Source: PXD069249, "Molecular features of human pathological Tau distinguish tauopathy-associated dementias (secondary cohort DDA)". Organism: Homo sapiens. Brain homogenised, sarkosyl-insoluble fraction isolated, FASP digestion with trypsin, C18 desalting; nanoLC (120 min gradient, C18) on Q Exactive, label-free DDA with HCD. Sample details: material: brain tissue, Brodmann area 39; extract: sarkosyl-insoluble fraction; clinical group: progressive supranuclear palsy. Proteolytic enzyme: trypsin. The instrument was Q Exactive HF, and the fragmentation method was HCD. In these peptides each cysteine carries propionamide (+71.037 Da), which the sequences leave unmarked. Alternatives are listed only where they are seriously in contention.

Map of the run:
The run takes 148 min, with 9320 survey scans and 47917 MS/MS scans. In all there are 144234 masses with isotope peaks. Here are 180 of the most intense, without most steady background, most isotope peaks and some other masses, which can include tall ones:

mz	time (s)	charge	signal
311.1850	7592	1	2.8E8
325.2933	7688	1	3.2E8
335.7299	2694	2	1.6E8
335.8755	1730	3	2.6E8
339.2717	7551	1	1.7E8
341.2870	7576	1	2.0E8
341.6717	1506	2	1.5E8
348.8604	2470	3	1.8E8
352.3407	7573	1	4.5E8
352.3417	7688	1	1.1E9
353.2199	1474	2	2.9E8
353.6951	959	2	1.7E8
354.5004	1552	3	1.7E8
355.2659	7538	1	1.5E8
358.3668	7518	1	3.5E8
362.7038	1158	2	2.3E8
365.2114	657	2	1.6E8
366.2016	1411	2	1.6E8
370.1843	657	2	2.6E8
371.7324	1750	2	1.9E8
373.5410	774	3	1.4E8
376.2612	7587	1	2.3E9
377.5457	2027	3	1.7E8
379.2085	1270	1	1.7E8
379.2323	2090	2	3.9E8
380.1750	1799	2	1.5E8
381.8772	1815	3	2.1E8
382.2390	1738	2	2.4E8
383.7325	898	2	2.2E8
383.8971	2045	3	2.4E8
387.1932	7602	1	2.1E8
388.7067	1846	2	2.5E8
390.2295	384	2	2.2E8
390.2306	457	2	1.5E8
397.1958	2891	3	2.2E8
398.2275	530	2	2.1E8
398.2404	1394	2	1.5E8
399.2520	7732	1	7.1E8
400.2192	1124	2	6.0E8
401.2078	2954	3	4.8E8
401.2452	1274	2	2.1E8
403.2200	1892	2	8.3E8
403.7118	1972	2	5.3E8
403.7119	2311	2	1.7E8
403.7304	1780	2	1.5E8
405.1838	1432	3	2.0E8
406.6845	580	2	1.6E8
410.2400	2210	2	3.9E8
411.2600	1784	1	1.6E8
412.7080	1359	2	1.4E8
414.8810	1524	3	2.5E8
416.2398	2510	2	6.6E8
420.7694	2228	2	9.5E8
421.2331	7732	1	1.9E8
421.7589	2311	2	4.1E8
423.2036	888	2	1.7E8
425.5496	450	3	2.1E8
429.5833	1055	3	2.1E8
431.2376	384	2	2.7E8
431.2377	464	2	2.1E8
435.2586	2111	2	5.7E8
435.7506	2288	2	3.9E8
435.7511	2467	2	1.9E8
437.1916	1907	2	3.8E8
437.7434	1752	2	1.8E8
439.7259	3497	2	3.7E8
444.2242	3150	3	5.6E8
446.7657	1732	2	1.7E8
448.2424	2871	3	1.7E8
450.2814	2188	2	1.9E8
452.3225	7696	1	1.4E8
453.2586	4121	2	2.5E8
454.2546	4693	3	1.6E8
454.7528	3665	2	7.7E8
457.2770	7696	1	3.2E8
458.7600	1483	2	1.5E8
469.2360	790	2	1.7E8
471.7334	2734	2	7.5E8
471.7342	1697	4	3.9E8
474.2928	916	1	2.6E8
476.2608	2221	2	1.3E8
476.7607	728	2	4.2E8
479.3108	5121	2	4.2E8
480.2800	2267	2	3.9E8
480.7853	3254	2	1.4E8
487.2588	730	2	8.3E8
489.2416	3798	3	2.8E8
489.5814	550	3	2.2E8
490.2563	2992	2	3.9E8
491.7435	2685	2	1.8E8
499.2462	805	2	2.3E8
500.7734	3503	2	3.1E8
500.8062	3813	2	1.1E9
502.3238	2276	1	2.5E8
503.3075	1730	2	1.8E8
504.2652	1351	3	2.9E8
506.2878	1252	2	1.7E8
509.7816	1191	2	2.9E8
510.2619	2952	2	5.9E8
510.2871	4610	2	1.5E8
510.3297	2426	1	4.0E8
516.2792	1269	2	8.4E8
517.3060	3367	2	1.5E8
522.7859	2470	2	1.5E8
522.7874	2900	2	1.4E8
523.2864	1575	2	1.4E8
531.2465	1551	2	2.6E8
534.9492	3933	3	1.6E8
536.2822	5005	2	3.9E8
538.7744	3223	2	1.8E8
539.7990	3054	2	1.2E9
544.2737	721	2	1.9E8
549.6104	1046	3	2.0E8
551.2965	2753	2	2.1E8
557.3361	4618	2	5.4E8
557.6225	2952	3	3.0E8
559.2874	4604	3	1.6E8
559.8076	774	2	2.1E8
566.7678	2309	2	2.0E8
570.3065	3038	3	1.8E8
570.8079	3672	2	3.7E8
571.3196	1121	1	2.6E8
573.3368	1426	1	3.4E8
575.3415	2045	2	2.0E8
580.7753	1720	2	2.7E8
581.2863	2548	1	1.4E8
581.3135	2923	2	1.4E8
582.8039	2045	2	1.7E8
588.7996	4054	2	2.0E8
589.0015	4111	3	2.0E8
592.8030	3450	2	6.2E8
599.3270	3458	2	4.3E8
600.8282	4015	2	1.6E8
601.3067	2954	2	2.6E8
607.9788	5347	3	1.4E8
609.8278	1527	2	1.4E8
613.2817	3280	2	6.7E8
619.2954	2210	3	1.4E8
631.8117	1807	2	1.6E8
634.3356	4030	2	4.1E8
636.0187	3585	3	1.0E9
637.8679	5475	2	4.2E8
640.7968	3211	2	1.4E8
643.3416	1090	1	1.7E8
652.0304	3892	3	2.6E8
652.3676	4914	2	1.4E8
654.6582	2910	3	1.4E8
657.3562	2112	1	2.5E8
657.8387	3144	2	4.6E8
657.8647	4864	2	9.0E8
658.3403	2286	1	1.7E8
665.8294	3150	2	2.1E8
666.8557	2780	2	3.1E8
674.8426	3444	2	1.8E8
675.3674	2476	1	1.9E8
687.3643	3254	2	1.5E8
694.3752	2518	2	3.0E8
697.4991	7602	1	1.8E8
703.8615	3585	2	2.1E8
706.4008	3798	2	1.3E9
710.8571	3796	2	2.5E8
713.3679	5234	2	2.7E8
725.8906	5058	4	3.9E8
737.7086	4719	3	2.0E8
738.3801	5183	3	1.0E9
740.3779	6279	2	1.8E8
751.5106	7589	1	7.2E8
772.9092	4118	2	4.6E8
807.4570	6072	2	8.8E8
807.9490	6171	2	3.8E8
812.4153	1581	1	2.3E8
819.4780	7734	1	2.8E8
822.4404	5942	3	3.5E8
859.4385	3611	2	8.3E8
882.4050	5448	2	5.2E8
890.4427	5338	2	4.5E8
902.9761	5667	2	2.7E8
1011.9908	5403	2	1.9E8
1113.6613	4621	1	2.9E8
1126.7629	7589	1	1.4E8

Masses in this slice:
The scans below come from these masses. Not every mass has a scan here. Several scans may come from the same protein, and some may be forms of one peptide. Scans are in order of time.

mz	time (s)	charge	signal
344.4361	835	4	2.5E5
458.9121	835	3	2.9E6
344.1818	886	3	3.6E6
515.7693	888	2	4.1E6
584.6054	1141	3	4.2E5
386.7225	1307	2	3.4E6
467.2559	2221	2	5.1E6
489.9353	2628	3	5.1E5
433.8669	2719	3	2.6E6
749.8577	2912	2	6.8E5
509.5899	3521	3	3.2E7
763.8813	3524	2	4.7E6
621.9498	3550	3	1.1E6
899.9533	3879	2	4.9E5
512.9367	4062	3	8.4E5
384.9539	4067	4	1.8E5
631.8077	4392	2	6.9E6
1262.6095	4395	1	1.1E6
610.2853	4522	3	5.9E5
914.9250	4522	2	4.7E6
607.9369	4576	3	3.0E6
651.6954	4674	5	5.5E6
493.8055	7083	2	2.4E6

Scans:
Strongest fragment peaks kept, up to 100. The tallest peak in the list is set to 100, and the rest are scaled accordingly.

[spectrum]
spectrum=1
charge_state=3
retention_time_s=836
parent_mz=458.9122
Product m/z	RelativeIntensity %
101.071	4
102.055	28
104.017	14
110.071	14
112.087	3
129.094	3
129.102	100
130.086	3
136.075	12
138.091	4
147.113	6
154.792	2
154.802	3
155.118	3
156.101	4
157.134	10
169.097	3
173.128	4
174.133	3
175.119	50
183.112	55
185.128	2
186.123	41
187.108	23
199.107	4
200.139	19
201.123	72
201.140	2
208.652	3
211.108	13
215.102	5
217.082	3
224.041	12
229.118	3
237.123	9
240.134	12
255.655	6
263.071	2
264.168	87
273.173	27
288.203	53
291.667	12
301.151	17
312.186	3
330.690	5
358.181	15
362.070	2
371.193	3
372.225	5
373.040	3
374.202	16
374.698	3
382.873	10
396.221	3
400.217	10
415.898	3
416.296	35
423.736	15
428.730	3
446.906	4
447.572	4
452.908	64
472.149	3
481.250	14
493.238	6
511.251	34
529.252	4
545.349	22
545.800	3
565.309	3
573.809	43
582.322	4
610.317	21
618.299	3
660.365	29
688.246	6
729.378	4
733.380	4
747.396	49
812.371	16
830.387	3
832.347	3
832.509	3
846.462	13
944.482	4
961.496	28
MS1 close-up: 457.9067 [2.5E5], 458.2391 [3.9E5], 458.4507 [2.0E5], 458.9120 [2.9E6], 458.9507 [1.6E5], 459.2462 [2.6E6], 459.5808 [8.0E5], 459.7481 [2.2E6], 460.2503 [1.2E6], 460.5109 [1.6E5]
Putative peptide: EVGKDVSDEKLR
Match probability: 0.99
Source protein: Citrate synthase, mitochondrial (CS, O75390)
Fragment annotation:
m/z 175.12: y1
m/z 288.20: y2
m/z 416.30: y3
m/z 208.65: y3^2
m/z 273.17: y4^2
m/z 660.37: y5
m/z 330.69: y5^2
m/z 747.40: y6
m/z 374.20: y6^2
m/z 846.46: y7
m/z 423.74: y7^2
m/z 961.50: y8
m/z 481.25: y8^2
m/z 573.81: y10^2
m/z 382.87: y10^3
m/z 415.90: y11^3
m/z 229.12: b2
m/z 358.18: b7^2
m/z 830.39: b8
m/z 200.14: y3-NH3^2
m/z 264.17: y4-H2O^2
m/z 729.38: y6-H2O
m/z 211.11: b2-H2O
m/z 396.22: b4-H2O
m/z 199.11: b4-NH3^2
m/z 511.25: b5-H2O
m/z 610.32: b6-H2O
m/z 812.37: b8-H2O
m/z 102.06: a1
m/z 201.12: a2
m/z 452.91: precursor-H2O^3
m/z 169.10: internal-VS-H2O
m/z 186.12: internal-GK
m/z 187.11: internal-VS
m/z 215.10: internal-DV
m/z 301.15: internal-GKD
m/z 400.22: internal-VGKD
m/z 112.09: immonium R-NH3

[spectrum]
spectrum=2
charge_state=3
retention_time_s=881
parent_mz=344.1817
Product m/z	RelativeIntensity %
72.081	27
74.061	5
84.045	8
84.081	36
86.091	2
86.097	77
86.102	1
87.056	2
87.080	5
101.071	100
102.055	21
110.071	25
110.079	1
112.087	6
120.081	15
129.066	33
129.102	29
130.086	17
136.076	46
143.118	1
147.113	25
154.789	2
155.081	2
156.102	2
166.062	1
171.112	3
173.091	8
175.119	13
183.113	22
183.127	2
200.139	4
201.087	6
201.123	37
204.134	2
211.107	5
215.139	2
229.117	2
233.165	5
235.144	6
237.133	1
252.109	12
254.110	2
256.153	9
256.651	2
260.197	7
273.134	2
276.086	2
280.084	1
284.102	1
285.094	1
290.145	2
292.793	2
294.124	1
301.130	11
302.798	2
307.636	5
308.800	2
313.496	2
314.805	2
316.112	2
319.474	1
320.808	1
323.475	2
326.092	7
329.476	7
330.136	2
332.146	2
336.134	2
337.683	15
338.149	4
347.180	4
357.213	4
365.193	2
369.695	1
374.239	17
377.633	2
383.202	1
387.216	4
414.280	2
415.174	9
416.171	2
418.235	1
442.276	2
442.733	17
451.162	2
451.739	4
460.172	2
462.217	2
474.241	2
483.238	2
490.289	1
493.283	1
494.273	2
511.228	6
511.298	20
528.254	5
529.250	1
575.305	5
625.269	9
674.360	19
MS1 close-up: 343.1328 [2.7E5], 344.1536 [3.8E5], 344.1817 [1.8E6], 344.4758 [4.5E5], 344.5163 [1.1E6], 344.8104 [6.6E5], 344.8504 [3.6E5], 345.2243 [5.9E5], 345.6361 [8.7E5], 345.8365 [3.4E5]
Putative peptide: GAEVYHNLK
Match probability: 0.99
Source protein: Alpha-enolase (ENO1, P06733)
Fragment annotation:
m/z 147.11: y1
m/z 74.06: y1^2
m/z 260.20: y2
m/z 374.24: y3
m/z 511.30: y4
m/z 256.15: y4^2
m/z 674.36: y5
m/z 337.68: y5^2
m/z 387.22: y6^2
m/z 451.74: y7^2
m/z 129.07: b2
m/z 129.10: y1-H2O
m/z 130.09: y1-NH3
m/z 357.21: y3-NH3
m/z 494.27: y4-NH3
m/z 442.73: y7-H2O^2
m/z 101.07: a2
m/z 173.09: internal-AE-CO
m/z 201.09: internal-AE
m/z 201.12: internal-EV-CO
m/z 211.11: internal-EV-H2O
m/z 229.12: internal-EV
m/z 252.11: internal-HN
m/z 273.13: internal-YH-CO
m/z 301.13: internal-YH
m/z 365.19: internal-HNL
m/z 415.17: internal-YHN
m/z 528.25: internal-YHNL
m/z 72.08: immonium V
m/z 84.05: immonium E-H2O
m/z 84.08: immonium K-NH3
m/z 86.10: immonium L/I
m/z 87.06: immonium N
m/z 102.06: immonium E
m/z 110.07: immonium H
m/z 136.08: immonium Y

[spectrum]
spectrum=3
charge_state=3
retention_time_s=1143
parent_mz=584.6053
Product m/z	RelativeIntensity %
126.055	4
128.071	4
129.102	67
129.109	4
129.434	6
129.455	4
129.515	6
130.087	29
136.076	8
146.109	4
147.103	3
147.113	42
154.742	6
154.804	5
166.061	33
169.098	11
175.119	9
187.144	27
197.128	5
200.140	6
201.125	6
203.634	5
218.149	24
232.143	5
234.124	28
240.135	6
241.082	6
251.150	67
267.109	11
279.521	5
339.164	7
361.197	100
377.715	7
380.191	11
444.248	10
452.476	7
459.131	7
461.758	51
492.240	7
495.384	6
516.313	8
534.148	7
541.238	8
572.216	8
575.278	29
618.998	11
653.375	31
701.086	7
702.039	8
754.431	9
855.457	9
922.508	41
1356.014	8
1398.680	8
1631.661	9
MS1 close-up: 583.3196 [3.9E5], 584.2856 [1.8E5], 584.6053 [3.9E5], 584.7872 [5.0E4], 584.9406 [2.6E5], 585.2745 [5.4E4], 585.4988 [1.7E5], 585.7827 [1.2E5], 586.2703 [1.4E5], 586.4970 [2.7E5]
Putative peptide: no peptide assigned

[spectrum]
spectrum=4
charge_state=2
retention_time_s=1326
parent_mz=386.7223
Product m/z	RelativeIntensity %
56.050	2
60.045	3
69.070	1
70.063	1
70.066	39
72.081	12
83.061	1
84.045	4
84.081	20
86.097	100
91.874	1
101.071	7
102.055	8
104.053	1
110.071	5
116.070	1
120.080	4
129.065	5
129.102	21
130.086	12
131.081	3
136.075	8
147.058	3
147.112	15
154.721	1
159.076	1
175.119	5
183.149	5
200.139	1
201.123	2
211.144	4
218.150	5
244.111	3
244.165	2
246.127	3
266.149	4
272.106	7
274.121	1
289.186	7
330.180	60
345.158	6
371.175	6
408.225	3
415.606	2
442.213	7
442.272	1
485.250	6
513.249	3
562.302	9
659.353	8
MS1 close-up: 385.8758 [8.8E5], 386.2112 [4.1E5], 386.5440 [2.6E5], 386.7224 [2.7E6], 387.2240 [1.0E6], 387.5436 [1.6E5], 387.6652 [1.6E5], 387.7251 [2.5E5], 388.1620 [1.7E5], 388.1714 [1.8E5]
Putative peptide: LPCVAAK
Match probability: 0.95
Source protein: Citrate synthase, mitochondrial (CS, O75390)
Fragment annotation:
m/z 147.11: y1
m/z 218.15: y2
m/z 289.19: y3
m/z 562.30: y5
m/z 659.35: y6
m/z 330.18: y6^2
m/z 211.14: b2
m/z 129.10: y1-H2O
m/z 130.09: y1-NH3
m/z 200.14: y2-H2O
m/z 201.12: y2-NH3
m/z 183.15: a2
m/z 244.11: internal-PC-CO
m/z 246.13: internal-CV-CO
m/z 272.11: internal-PC
m/z 274.12: internal-CV
m/z 345.16: internal-CVA
m/z 371.18: internal-PCV
m/z 442.21: internal-PCVA
m/z 513.25: internal-PCVAA
m/z 70.07: immonium P
m/z 72.08: immonium V
m/z 84.08: immonium K-NH3
m/z 86.10: immonium L/I

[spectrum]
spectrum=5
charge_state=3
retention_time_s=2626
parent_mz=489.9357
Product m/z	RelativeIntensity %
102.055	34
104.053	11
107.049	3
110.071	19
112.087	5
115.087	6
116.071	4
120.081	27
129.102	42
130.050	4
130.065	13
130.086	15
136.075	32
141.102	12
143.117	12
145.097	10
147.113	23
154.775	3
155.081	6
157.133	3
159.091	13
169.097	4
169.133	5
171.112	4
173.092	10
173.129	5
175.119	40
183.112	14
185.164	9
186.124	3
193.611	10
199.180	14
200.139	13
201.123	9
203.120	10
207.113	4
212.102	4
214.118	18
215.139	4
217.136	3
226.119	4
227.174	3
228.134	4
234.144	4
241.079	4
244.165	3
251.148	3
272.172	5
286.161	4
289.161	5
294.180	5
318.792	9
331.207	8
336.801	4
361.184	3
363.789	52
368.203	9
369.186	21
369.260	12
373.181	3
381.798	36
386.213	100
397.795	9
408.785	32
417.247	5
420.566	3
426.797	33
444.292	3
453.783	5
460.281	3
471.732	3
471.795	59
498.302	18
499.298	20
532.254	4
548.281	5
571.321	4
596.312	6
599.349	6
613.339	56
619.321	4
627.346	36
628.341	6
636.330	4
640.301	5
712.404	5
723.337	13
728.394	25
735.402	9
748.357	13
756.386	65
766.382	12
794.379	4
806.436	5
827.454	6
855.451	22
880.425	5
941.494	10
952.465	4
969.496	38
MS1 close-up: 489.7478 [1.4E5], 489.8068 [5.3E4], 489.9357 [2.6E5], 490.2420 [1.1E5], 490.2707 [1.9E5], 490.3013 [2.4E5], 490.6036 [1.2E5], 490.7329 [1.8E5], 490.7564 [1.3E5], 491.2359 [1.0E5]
Putative peptide: RLVEEEVNIPNR
Match probability: 0.99
Source protein: Methionine adenosyltransferase 2 subunit beta (MAT2B, Q9NZL9)
Fragment annotation:
m/z 175.12: y1
m/z 289.16: y2
m/z 386.21: y3
m/z 193.61: y3^2
m/z 499.30: y4
m/z 613.34: y5
m/z 712.40: y6
m/z 369.26: b3
m/z 498.30: b4
m/z 627.35: b5
m/z 756.39: b6
m/z 855.45: b7
m/z 969.50: b8
m/z 368.20: y3-H2O
m/z 369.19: y3-NH3
m/z 596.31: y5-NH3
m/z 952.47: b8-NH3
m/z 599.35: a5
m/z 728.39: a6
m/z 827.45: a7
m/z 102.06: immonium E
m/z 112.09: immonium R-NH3

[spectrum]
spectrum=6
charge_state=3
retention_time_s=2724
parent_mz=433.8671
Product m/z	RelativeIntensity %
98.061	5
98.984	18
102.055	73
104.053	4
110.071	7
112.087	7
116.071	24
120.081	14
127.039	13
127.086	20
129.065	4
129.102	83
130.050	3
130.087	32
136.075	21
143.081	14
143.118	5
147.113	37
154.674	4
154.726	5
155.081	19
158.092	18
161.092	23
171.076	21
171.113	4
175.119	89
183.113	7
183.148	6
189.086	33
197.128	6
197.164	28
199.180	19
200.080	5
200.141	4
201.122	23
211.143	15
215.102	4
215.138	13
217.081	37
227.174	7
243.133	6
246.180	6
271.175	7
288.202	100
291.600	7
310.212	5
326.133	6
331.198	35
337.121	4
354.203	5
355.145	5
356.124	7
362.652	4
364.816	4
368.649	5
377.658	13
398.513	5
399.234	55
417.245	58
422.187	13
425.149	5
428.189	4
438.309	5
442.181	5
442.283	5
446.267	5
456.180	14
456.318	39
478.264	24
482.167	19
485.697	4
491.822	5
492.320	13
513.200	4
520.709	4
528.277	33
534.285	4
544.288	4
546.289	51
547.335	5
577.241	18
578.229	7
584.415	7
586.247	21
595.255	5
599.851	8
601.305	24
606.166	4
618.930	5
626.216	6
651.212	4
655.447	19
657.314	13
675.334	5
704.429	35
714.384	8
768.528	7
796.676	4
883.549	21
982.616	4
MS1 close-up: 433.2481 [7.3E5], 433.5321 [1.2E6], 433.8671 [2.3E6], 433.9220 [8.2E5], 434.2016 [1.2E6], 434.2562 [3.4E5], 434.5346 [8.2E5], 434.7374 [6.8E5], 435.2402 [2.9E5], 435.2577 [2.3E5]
Putative peptide: unassigned

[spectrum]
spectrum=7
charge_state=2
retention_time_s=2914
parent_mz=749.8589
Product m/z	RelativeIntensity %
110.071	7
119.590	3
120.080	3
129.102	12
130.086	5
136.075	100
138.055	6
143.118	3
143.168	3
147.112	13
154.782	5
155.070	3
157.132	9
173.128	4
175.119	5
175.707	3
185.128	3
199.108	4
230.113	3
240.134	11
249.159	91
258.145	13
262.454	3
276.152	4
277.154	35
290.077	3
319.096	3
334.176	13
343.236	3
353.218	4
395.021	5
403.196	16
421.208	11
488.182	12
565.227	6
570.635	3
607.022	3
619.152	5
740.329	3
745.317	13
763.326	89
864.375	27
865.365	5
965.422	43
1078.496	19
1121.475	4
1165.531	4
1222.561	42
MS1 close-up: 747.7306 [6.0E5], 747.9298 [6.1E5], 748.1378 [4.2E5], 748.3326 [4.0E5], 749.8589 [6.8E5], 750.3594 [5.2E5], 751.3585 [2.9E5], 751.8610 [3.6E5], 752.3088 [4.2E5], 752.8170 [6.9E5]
Putative peptide: YLGSLTTPTCDEK
Match probability: 0.99
Source protein: Carbonic anhydrase 4 (CA4, P22748)
Fragment annotation:
m/z 147.11: y1
m/z 276.15: y2
m/z 565.23: y4
m/z 763.33: y6
m/z 864.38: y7
m/z 965.42: y8
m/z 1078.50: y9
m/z 1165.53: y10
m/z 1222.56: y11
m/z 277.15: b2
m/z 334.18: b3
m/z 421.21: b4
m/z 129.10: y1-H2O
m/z 130.09: y1-NH3
m/z 258.15: y2-H2O
m/z 745.32: y6-H2O
m/z 403.20: b4-H2O
m/z 249.16: a2
m/z 199.11: internal-TP
m/z 488.18: internal-PTCD
m/z 136.08: immonium Y

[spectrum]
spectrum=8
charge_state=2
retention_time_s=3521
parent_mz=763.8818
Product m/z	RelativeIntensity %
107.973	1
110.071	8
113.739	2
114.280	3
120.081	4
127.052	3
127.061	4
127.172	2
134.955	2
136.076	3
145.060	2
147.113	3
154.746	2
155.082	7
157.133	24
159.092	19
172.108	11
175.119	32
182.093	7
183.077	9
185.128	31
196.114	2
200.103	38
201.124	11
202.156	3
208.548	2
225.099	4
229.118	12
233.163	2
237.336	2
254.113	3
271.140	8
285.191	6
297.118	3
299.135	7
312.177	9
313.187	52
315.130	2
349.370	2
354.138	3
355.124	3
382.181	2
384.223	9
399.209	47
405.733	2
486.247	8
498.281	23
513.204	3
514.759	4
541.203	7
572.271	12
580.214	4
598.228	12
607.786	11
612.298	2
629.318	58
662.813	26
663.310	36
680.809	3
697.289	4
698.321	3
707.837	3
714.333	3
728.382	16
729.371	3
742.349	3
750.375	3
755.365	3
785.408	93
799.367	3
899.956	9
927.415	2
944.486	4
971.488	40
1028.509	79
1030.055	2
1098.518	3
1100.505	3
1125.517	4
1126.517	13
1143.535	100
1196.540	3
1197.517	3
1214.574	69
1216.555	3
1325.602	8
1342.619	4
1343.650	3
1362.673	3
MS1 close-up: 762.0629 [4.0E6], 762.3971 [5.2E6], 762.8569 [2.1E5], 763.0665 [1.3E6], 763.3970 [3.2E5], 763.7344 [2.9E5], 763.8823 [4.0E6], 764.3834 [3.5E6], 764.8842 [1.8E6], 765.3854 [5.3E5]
Putative peptide: LAQAN[Deamidated]GWGVMVSHR
Match probability: 0.99
Source protein: Alpha-enolase (ENO1, P06733)
Fragment annotation:
m/z 175.12: y1
m/z 312.18: y2
m/z 399.21: y3
m/z 498.28: y4
m/z 629.32: y5
m/z 728.38: y6
m/z 785.41: y7
m/z 971.49: y8
m/z 486.25: y8^2
m/z 1028.51: y9
m/z 514.76: y9^2
m/z 1143.54: y10
m/z 572.27: y10^2
m/z 1214.57: y11
m/z 607.79: y11^2
m/z 1342.62: y12
m/z 185.13: b2
m/z 313.19: b3
m/z 384.22: b4
m/z 742.35: b7
m/z 799.37: b8
m/z 382.18: y3-NH3
m/z 612.30: y5-NH3
m/z 1125.52: y10-H2O
m/z 1126.52: y10-NH3
m/z 1325.60: y12-NH3
m/z 662.81: y12-H2O^2
m/z 663.31: y12-NH3^2
m/z 157.13: a2
m/z 285.19: a3
m/z 755.37: precursor-NH3^2
m/z 172.11: internal-AQ-CO
m/z 200.10: internal-AQ
m/z 225.10: internal-SH
m/z 271.14: internal-AQA
m/z 315.13: internal-QAN[Deamidated]
m/z 110.07: immonium H
m/z 159.09: immonium W

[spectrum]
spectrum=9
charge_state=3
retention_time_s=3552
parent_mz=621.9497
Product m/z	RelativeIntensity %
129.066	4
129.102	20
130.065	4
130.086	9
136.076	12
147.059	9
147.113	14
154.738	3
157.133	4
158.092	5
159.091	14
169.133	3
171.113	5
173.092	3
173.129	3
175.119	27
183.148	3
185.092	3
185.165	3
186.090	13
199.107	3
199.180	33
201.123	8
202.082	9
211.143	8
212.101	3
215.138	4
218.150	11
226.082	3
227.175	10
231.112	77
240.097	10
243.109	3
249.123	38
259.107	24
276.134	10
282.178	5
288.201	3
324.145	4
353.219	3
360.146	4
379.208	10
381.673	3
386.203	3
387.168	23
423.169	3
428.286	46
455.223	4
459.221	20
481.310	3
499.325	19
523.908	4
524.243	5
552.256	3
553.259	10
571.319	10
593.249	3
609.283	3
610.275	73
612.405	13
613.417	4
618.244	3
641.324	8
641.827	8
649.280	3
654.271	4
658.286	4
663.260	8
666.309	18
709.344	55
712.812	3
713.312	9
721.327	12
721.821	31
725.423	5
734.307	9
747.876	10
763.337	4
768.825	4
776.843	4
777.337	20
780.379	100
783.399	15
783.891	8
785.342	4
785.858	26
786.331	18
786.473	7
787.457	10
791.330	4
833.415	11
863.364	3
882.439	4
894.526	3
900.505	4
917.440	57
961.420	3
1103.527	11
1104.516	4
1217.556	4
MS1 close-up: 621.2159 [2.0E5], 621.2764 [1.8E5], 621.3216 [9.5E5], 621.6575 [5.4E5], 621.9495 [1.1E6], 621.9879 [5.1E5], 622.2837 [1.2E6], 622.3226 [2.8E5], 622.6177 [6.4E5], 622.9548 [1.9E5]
Putative peptide: EFQQNNWHAVGCGFR
Match probability: 0.99
Source protein: Methionine adenosyltransferase 2 subunit beta (MAT2B, Q9NZL9)
Fragment annotation:
m/z 175.12: y1
m/z 379.21: y3
m/z 553.26: y4
m/z 610.28: y5
m/z 709.34: y6
m/z 780.38: y7
m/z 917.44: y8
m/z 459.22: y8^2
m/z 1103.53: y9
m/z 552.26: y9^2
m/z 1217.56: y10
m/z 609.28: y10^2
m/z 666.31: y11^2
m/z 158.09: y1-NH3
m/z 593.25: y5-NH3
m/z 721.82: y12-NH3^2
m/z 785.86: y13-NH3^2
m/z 259.11: b2-H2O
m/z 387.17: b3-H2O
m/z 734.31: b12-H2O^2
m/z 249.12: a2
m/z 171.11: internal-AV
m/z 243.11: internal-QN
m/z 276.13: internal-FQ
m/z 324.15: internal-WH
m/z 159.09: immonium W

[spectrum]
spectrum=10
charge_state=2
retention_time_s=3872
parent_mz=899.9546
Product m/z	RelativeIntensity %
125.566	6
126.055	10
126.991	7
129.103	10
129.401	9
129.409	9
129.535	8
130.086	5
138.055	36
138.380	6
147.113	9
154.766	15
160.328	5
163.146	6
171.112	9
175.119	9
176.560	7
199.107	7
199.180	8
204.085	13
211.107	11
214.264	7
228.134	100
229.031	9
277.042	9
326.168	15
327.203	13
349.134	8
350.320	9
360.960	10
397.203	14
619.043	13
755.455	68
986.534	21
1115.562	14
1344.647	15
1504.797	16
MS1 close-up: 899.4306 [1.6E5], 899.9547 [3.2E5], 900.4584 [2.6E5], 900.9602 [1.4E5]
Putative peptide: VQVQDNEGCPVEALVK
Match probability: 0.90
Source protein: Filamin-A (FLNA, P21333)
Fragment annotation:
m/z 147.11: y1
m/z 986.53: y9
m/z 1344.65: y12
m/z 228.13: b2
m/z 327.20: b3
m/z 129.10: y1-H2O
m/z 130.09: y1-NH3
m/z 211.11: b2-NH3

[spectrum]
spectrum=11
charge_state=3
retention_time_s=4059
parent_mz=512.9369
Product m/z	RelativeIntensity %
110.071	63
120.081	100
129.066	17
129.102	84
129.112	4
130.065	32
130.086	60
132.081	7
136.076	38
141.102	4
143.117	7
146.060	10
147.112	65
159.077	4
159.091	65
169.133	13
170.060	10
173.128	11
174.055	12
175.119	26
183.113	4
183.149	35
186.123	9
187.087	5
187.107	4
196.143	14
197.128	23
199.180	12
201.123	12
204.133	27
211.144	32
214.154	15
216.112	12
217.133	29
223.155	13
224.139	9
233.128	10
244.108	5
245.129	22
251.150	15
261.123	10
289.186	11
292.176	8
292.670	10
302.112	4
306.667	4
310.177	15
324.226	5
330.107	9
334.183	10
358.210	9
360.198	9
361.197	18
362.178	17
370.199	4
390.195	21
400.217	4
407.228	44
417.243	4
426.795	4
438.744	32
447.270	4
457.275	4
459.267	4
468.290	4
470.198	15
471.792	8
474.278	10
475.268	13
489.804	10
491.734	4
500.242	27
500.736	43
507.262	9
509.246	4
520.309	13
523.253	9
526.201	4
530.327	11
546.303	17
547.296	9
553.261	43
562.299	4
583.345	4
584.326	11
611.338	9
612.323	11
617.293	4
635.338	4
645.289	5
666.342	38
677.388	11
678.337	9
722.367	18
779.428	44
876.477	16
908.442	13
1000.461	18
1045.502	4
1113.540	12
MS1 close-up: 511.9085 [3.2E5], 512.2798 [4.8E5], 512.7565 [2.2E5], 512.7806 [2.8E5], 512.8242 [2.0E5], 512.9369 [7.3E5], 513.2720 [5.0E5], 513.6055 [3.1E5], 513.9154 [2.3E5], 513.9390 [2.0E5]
Putative peptide: QLHLHWSDLPYK
Match probability: 0.99
Source protein: Carbonic anhydrase 4 (CA4, P22748)
Fragment annotation:
m/z 147.11: y1
m/z 310.18: y2
m/z 407.23: y3
m/z 520.31: y4
m/z 635.34: y5
m/z 722.37: y6
m/z 908.44: y7
m/z 1045.50: y8
m/z 523.25: y8^2
m/z 509.25: b8^2
m/z 129.10: y1-H2O
m/z 130.09: y1-NH3
m/z 390.20: y3-NH3
m/z 224.14: b2-H2O
m/z 361.20: b3-H2O
m/z 362.18: b3-NH3
m/z 474.28: b4-H2O
m/z 475.27: b4-NH3
m/z 611.34: b5-H2O
m/z 612.32: b5-NH3
m/z 306.67: b5-NH3^2
m/z 1000.46: b8-NH3
m/z 500.24: b8-H2O^2
m/z 500.74: b8-NH3^2
m/z 1113.54: b9-NH3
m/z 214.15: a2
m/z 507.26: precursor-NH3^3
m/z 526.20: internal-HWSD
m/z 110.07: immonium H
m/z 136.08: immonium Y
m/z 159.09: immonium W
Probably co-isolated: FPLIYGEGK (2+, m/z 512.28): y2 204.13, b2 245.13, b3 358.21, y5 553.26, y6 666.34, y7 779.43, y8 876.48

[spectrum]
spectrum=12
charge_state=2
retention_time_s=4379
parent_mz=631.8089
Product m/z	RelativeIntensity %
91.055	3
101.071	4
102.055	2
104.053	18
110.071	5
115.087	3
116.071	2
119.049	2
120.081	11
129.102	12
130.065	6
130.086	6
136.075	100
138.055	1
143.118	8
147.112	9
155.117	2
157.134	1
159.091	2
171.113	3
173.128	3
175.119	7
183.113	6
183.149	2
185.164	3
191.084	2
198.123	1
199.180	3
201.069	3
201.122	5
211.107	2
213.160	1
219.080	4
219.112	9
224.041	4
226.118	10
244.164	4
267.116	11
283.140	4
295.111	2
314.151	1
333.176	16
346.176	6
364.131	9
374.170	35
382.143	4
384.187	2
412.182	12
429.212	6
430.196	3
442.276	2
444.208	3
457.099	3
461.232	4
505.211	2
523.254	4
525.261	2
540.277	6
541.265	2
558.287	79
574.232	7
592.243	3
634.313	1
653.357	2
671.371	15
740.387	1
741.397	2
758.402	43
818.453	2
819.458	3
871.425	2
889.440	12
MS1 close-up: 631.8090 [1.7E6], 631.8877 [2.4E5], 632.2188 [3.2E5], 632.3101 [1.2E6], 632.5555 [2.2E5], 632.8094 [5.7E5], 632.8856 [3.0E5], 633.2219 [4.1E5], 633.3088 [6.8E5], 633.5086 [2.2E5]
Putative peptide: [Gln->pyro-Glu]-QVYMSLPQGEK
Match probability: 0.99
Source protein: Glutamine synthetase (GLUL, P15104)
Fragment annotation:
m/z 147.11: y1
m/z 333.18: y3
m/z 461.23: y4
m/z 558.29: y5
m/z 671.37: y6
m/z 758.40: y7
m/z 889.44: y8
m/z 211.11: b2
m/z 374.17: b3
m/z 505.21: b4
m/z 592.24: b5
m/z 129.10: y1-H2O
m/z 130.09: y1-NH3
m/z 444.21: y4-NH3
m/z 540.28: y5-H2O
m/z 541.27: y5-NH3
m/z 653.36: y6-H2O
m/z 740.39: y7-H2O
m/z 871.43: y8-H2O
m/z 574.23: b5-H2O
m/z 183.11: a2
m/z 346.18: a3
m/z 173.13: internal-SL-CO
m/z 191.08: internal-MS-CO
m/z 198.12: internal-PQ-CO
m/z 201.07: internal-MS-H2O
m/z 201.12: internal-SL
m/z 219.08: internal-MS
m/z 226.12: internal-PQ
m/z 267.12: internal-YM-CO
m/z 283.14: internal-PQG
m/z 295.11: internal-YM
m/z 364.13: internal-YMS-H2O
m/z 382.14: internal-YMS
m/z 412.18: internal-PQGE
m/z 101.07: immonium Q
m/z 102.06: immonium E
m/z 104.05: immonium M
m/z 136.08: immonium Y

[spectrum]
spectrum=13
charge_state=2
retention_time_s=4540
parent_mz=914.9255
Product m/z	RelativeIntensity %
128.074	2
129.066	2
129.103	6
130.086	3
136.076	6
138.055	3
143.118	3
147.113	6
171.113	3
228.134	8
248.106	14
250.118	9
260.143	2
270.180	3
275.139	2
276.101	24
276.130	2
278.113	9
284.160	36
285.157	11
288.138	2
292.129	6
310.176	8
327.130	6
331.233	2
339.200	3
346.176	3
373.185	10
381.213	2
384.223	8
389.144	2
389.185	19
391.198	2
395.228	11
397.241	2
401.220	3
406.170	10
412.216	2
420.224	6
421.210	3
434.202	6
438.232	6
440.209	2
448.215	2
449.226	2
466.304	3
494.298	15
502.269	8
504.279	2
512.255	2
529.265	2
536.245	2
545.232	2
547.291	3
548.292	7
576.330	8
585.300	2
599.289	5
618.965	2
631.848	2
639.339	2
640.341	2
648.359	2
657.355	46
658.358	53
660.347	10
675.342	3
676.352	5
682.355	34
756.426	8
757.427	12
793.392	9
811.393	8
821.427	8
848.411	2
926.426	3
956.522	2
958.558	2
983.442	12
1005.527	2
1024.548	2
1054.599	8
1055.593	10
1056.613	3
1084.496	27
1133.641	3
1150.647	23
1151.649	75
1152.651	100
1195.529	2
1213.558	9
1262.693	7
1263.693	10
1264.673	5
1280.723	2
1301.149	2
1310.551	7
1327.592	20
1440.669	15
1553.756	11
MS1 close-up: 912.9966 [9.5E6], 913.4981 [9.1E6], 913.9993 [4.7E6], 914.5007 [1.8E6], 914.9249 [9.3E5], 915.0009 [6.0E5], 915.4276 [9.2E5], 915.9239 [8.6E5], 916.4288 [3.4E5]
Putative peptide: TCLLNETGDEPFQYK
Match probability: 0.99
Source protein: Glutamine synthetase (GLUL, P15104)
Fragment annotation:
m/z 147.11: y1
m/z 310.18: y2
m/z 438.23: y3
m/z 585.30: y4
m/z 682.36: y5
m/z 811.39: y6
m/z 926.43: y7
m/z 983.44: y8
m/z 1084.50: y9
m/z 1327.59: y11
m/z 1440.67: y12
m/z 1553.76: y13
m/z 276.10: b2
m/z 389.19: b3
m/z 502.27: b4
m/z 129.10: y1-H2O
m/z 130.09: y1-NH3
m/z 420.22: y3-H2O
m/z 421.21: y3-NH3
m/z 793.39: y6-H2O
m/z 1195.53: y10-H2O
m/z 1310.55: y11-NH3
m/z 599.29: b5-NH3
m/z 248.11: a2
m/z 373.19: internal-PFQ
m/z 401.22: internal-CLL
m/z 136.08: immonium Y

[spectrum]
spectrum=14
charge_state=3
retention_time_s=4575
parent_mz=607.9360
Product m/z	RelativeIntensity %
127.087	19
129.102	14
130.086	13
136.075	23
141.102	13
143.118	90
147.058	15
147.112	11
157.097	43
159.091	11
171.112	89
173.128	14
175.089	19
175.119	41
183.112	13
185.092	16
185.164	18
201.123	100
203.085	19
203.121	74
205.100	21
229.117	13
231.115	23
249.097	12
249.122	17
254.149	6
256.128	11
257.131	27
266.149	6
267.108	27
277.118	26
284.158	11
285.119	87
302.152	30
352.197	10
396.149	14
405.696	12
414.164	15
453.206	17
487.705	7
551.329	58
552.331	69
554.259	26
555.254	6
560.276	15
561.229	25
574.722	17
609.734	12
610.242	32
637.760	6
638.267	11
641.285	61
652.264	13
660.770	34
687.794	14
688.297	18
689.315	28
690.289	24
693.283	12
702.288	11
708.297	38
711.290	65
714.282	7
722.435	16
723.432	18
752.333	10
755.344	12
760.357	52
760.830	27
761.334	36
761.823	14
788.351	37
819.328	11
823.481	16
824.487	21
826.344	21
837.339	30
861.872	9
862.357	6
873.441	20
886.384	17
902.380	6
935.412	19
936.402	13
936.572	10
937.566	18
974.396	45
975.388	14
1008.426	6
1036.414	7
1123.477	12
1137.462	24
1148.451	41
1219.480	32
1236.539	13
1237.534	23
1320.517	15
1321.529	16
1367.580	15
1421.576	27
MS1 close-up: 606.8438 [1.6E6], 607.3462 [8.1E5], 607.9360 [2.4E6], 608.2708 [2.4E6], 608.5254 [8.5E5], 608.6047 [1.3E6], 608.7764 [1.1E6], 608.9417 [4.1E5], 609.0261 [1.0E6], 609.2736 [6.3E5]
Putative peptide: VAMVTTACHEFFEHE
Match probability: 0.99
Source protein: Protein S100-B (S100B, P04271)
Fragment annotation:
m/z 285.12: y2
m/z 414.16: y3
m/z 561.23: y4
m/z 708.30: y5
m/z 837.34: y6
m/z 974.40: y7
m/z 487.71: y7^2
m/z 1148.45: y8
m/z 574.72: y8^2
m/z 1219.48: y9
m/z 610.24: y9^2
m/z 1320.52: y10
m/z 660.77: y10^2
m/z 1421.58: y11
m/z 711.29: y11^2
m/z 760.83: y12^2
m/z 826.34: y13^2
m/z 861.87: y14^2
m/z 171.11: b2
m/z 302.15: b3
m/z 267.11: y2-H2O
m/z 396.15: y3-H2O
m/z 690.29: y5-H2O
m/z 819.33: y6-H2O
m/z 702.29: y11-H2O^2
m/z 143.12: a2
m/z 761.33: y12^2 13C
m/z 1321.53: y10 13C

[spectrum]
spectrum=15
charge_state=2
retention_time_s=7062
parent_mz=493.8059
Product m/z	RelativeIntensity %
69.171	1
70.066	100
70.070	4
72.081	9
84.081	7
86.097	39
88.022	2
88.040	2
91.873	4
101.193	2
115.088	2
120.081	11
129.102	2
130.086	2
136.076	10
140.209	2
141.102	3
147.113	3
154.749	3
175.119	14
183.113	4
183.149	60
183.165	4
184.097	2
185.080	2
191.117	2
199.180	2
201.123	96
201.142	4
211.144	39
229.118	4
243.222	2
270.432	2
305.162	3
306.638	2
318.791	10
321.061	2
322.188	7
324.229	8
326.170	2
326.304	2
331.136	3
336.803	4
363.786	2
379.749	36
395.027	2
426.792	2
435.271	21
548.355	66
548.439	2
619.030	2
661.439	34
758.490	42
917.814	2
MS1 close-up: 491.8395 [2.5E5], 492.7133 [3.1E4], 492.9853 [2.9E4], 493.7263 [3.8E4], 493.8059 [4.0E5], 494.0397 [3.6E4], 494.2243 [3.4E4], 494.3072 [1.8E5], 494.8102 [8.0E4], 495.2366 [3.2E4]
Putative peptide: DLPLLLFR
Match probability: 0.99
Source protein: D-3-phosphoglycerate dehydrogenase (PHGDH, O43175)
Fragment annotation:
m/z 175.12: y1
m/z 322.19: y2
m/z 435.27: y3
m/z 548.36: y4
m/z 661.44: y5
m/z 758.49: y6
m/z 379.75: y6^2
m/z 229.12: b2
m/z 326.17: b3
m/z 305.16: y2-NH3
m/z 88.04: a1
m/z 201.12: a2
m/z 183.15: internal-LP-CO
m/z 211.14: internal-LP
m/z 324.23: internal-LPL
m/z 70.07: immonium P
m/z 86.10: immonium L/I
m/z 120.08: immonium F

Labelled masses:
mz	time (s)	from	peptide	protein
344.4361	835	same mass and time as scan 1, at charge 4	EVGKDVSDEKLR	CS
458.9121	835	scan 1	EVGKDVSDEKLR	CS
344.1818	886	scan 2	GAEVYHNLK	ENO1
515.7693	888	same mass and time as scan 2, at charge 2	GAEVYHNLK	ENO1
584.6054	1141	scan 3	unassigned	-
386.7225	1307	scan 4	LPCVAAK	CS
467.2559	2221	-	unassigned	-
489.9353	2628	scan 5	RLVEEEVNIPNR	MAT2B
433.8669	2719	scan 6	unassigned	-
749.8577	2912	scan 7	YLGSLTTPTCDEK	CA4
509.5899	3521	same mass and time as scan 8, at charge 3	LAQAN[Deamidated]GWGVMVSHR	ENO1
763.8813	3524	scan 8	LAQAN[Deamidated]GWGVMVSHR	ENO1
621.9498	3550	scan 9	EFQQNNWHAVGCGFR	MAT2B
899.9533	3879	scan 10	VQVQDNEGCPVEALVK	FLNA
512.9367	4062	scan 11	QLHLHWSDLPYK	CA4
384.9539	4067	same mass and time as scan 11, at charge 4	QLHLHWSDLPYK	CA4
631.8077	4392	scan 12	[Gln->pyro-Glu]-QVYMSLPQGEK	GLUL
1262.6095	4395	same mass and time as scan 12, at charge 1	[Gln->pyro-Glu]-QVYMSLPQGEK	GLUL
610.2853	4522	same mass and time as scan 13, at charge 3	TCLLNETGDEPFQYK	GLUL
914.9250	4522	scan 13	TCLLNETGDEPFQYK	GLUL
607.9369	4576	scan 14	VAMVTTACHEFFEHE	S100B
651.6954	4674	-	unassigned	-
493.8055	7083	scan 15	DLPLLLFR	PHGDH

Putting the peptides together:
- Scans 1 and 4: 2 peptides of Citrate synthase, mitochondrial (CS, O75390). These scans cover residues 209-215 and 318-329 of its 466 residues.
- Scans 2 and 8: 2 peptides of Alpha-enolase (ENO1, P06733). These scans cover residues 185-193 and 359-372 of its 434 residues.
- Scans 5 and 9: 2 peptides of Methionine adenosyltransferase 2 subunit beta (MAT2B, Q9NZL9). These scans cover residues 18-29 and 47-61 of its 334 residues.
- Scans 7 and 11: 2 peptides of Carbonic anhydrase 4 (CA4, P22748). These scans cover residues 113-124 and 220-232 of its 312 residues.
- Scans 12 and 13: 2 peptides of Glutamine synthetase (GLUL, P15104). These scans cover residues 15-25 and 358-372 of its 373 residues.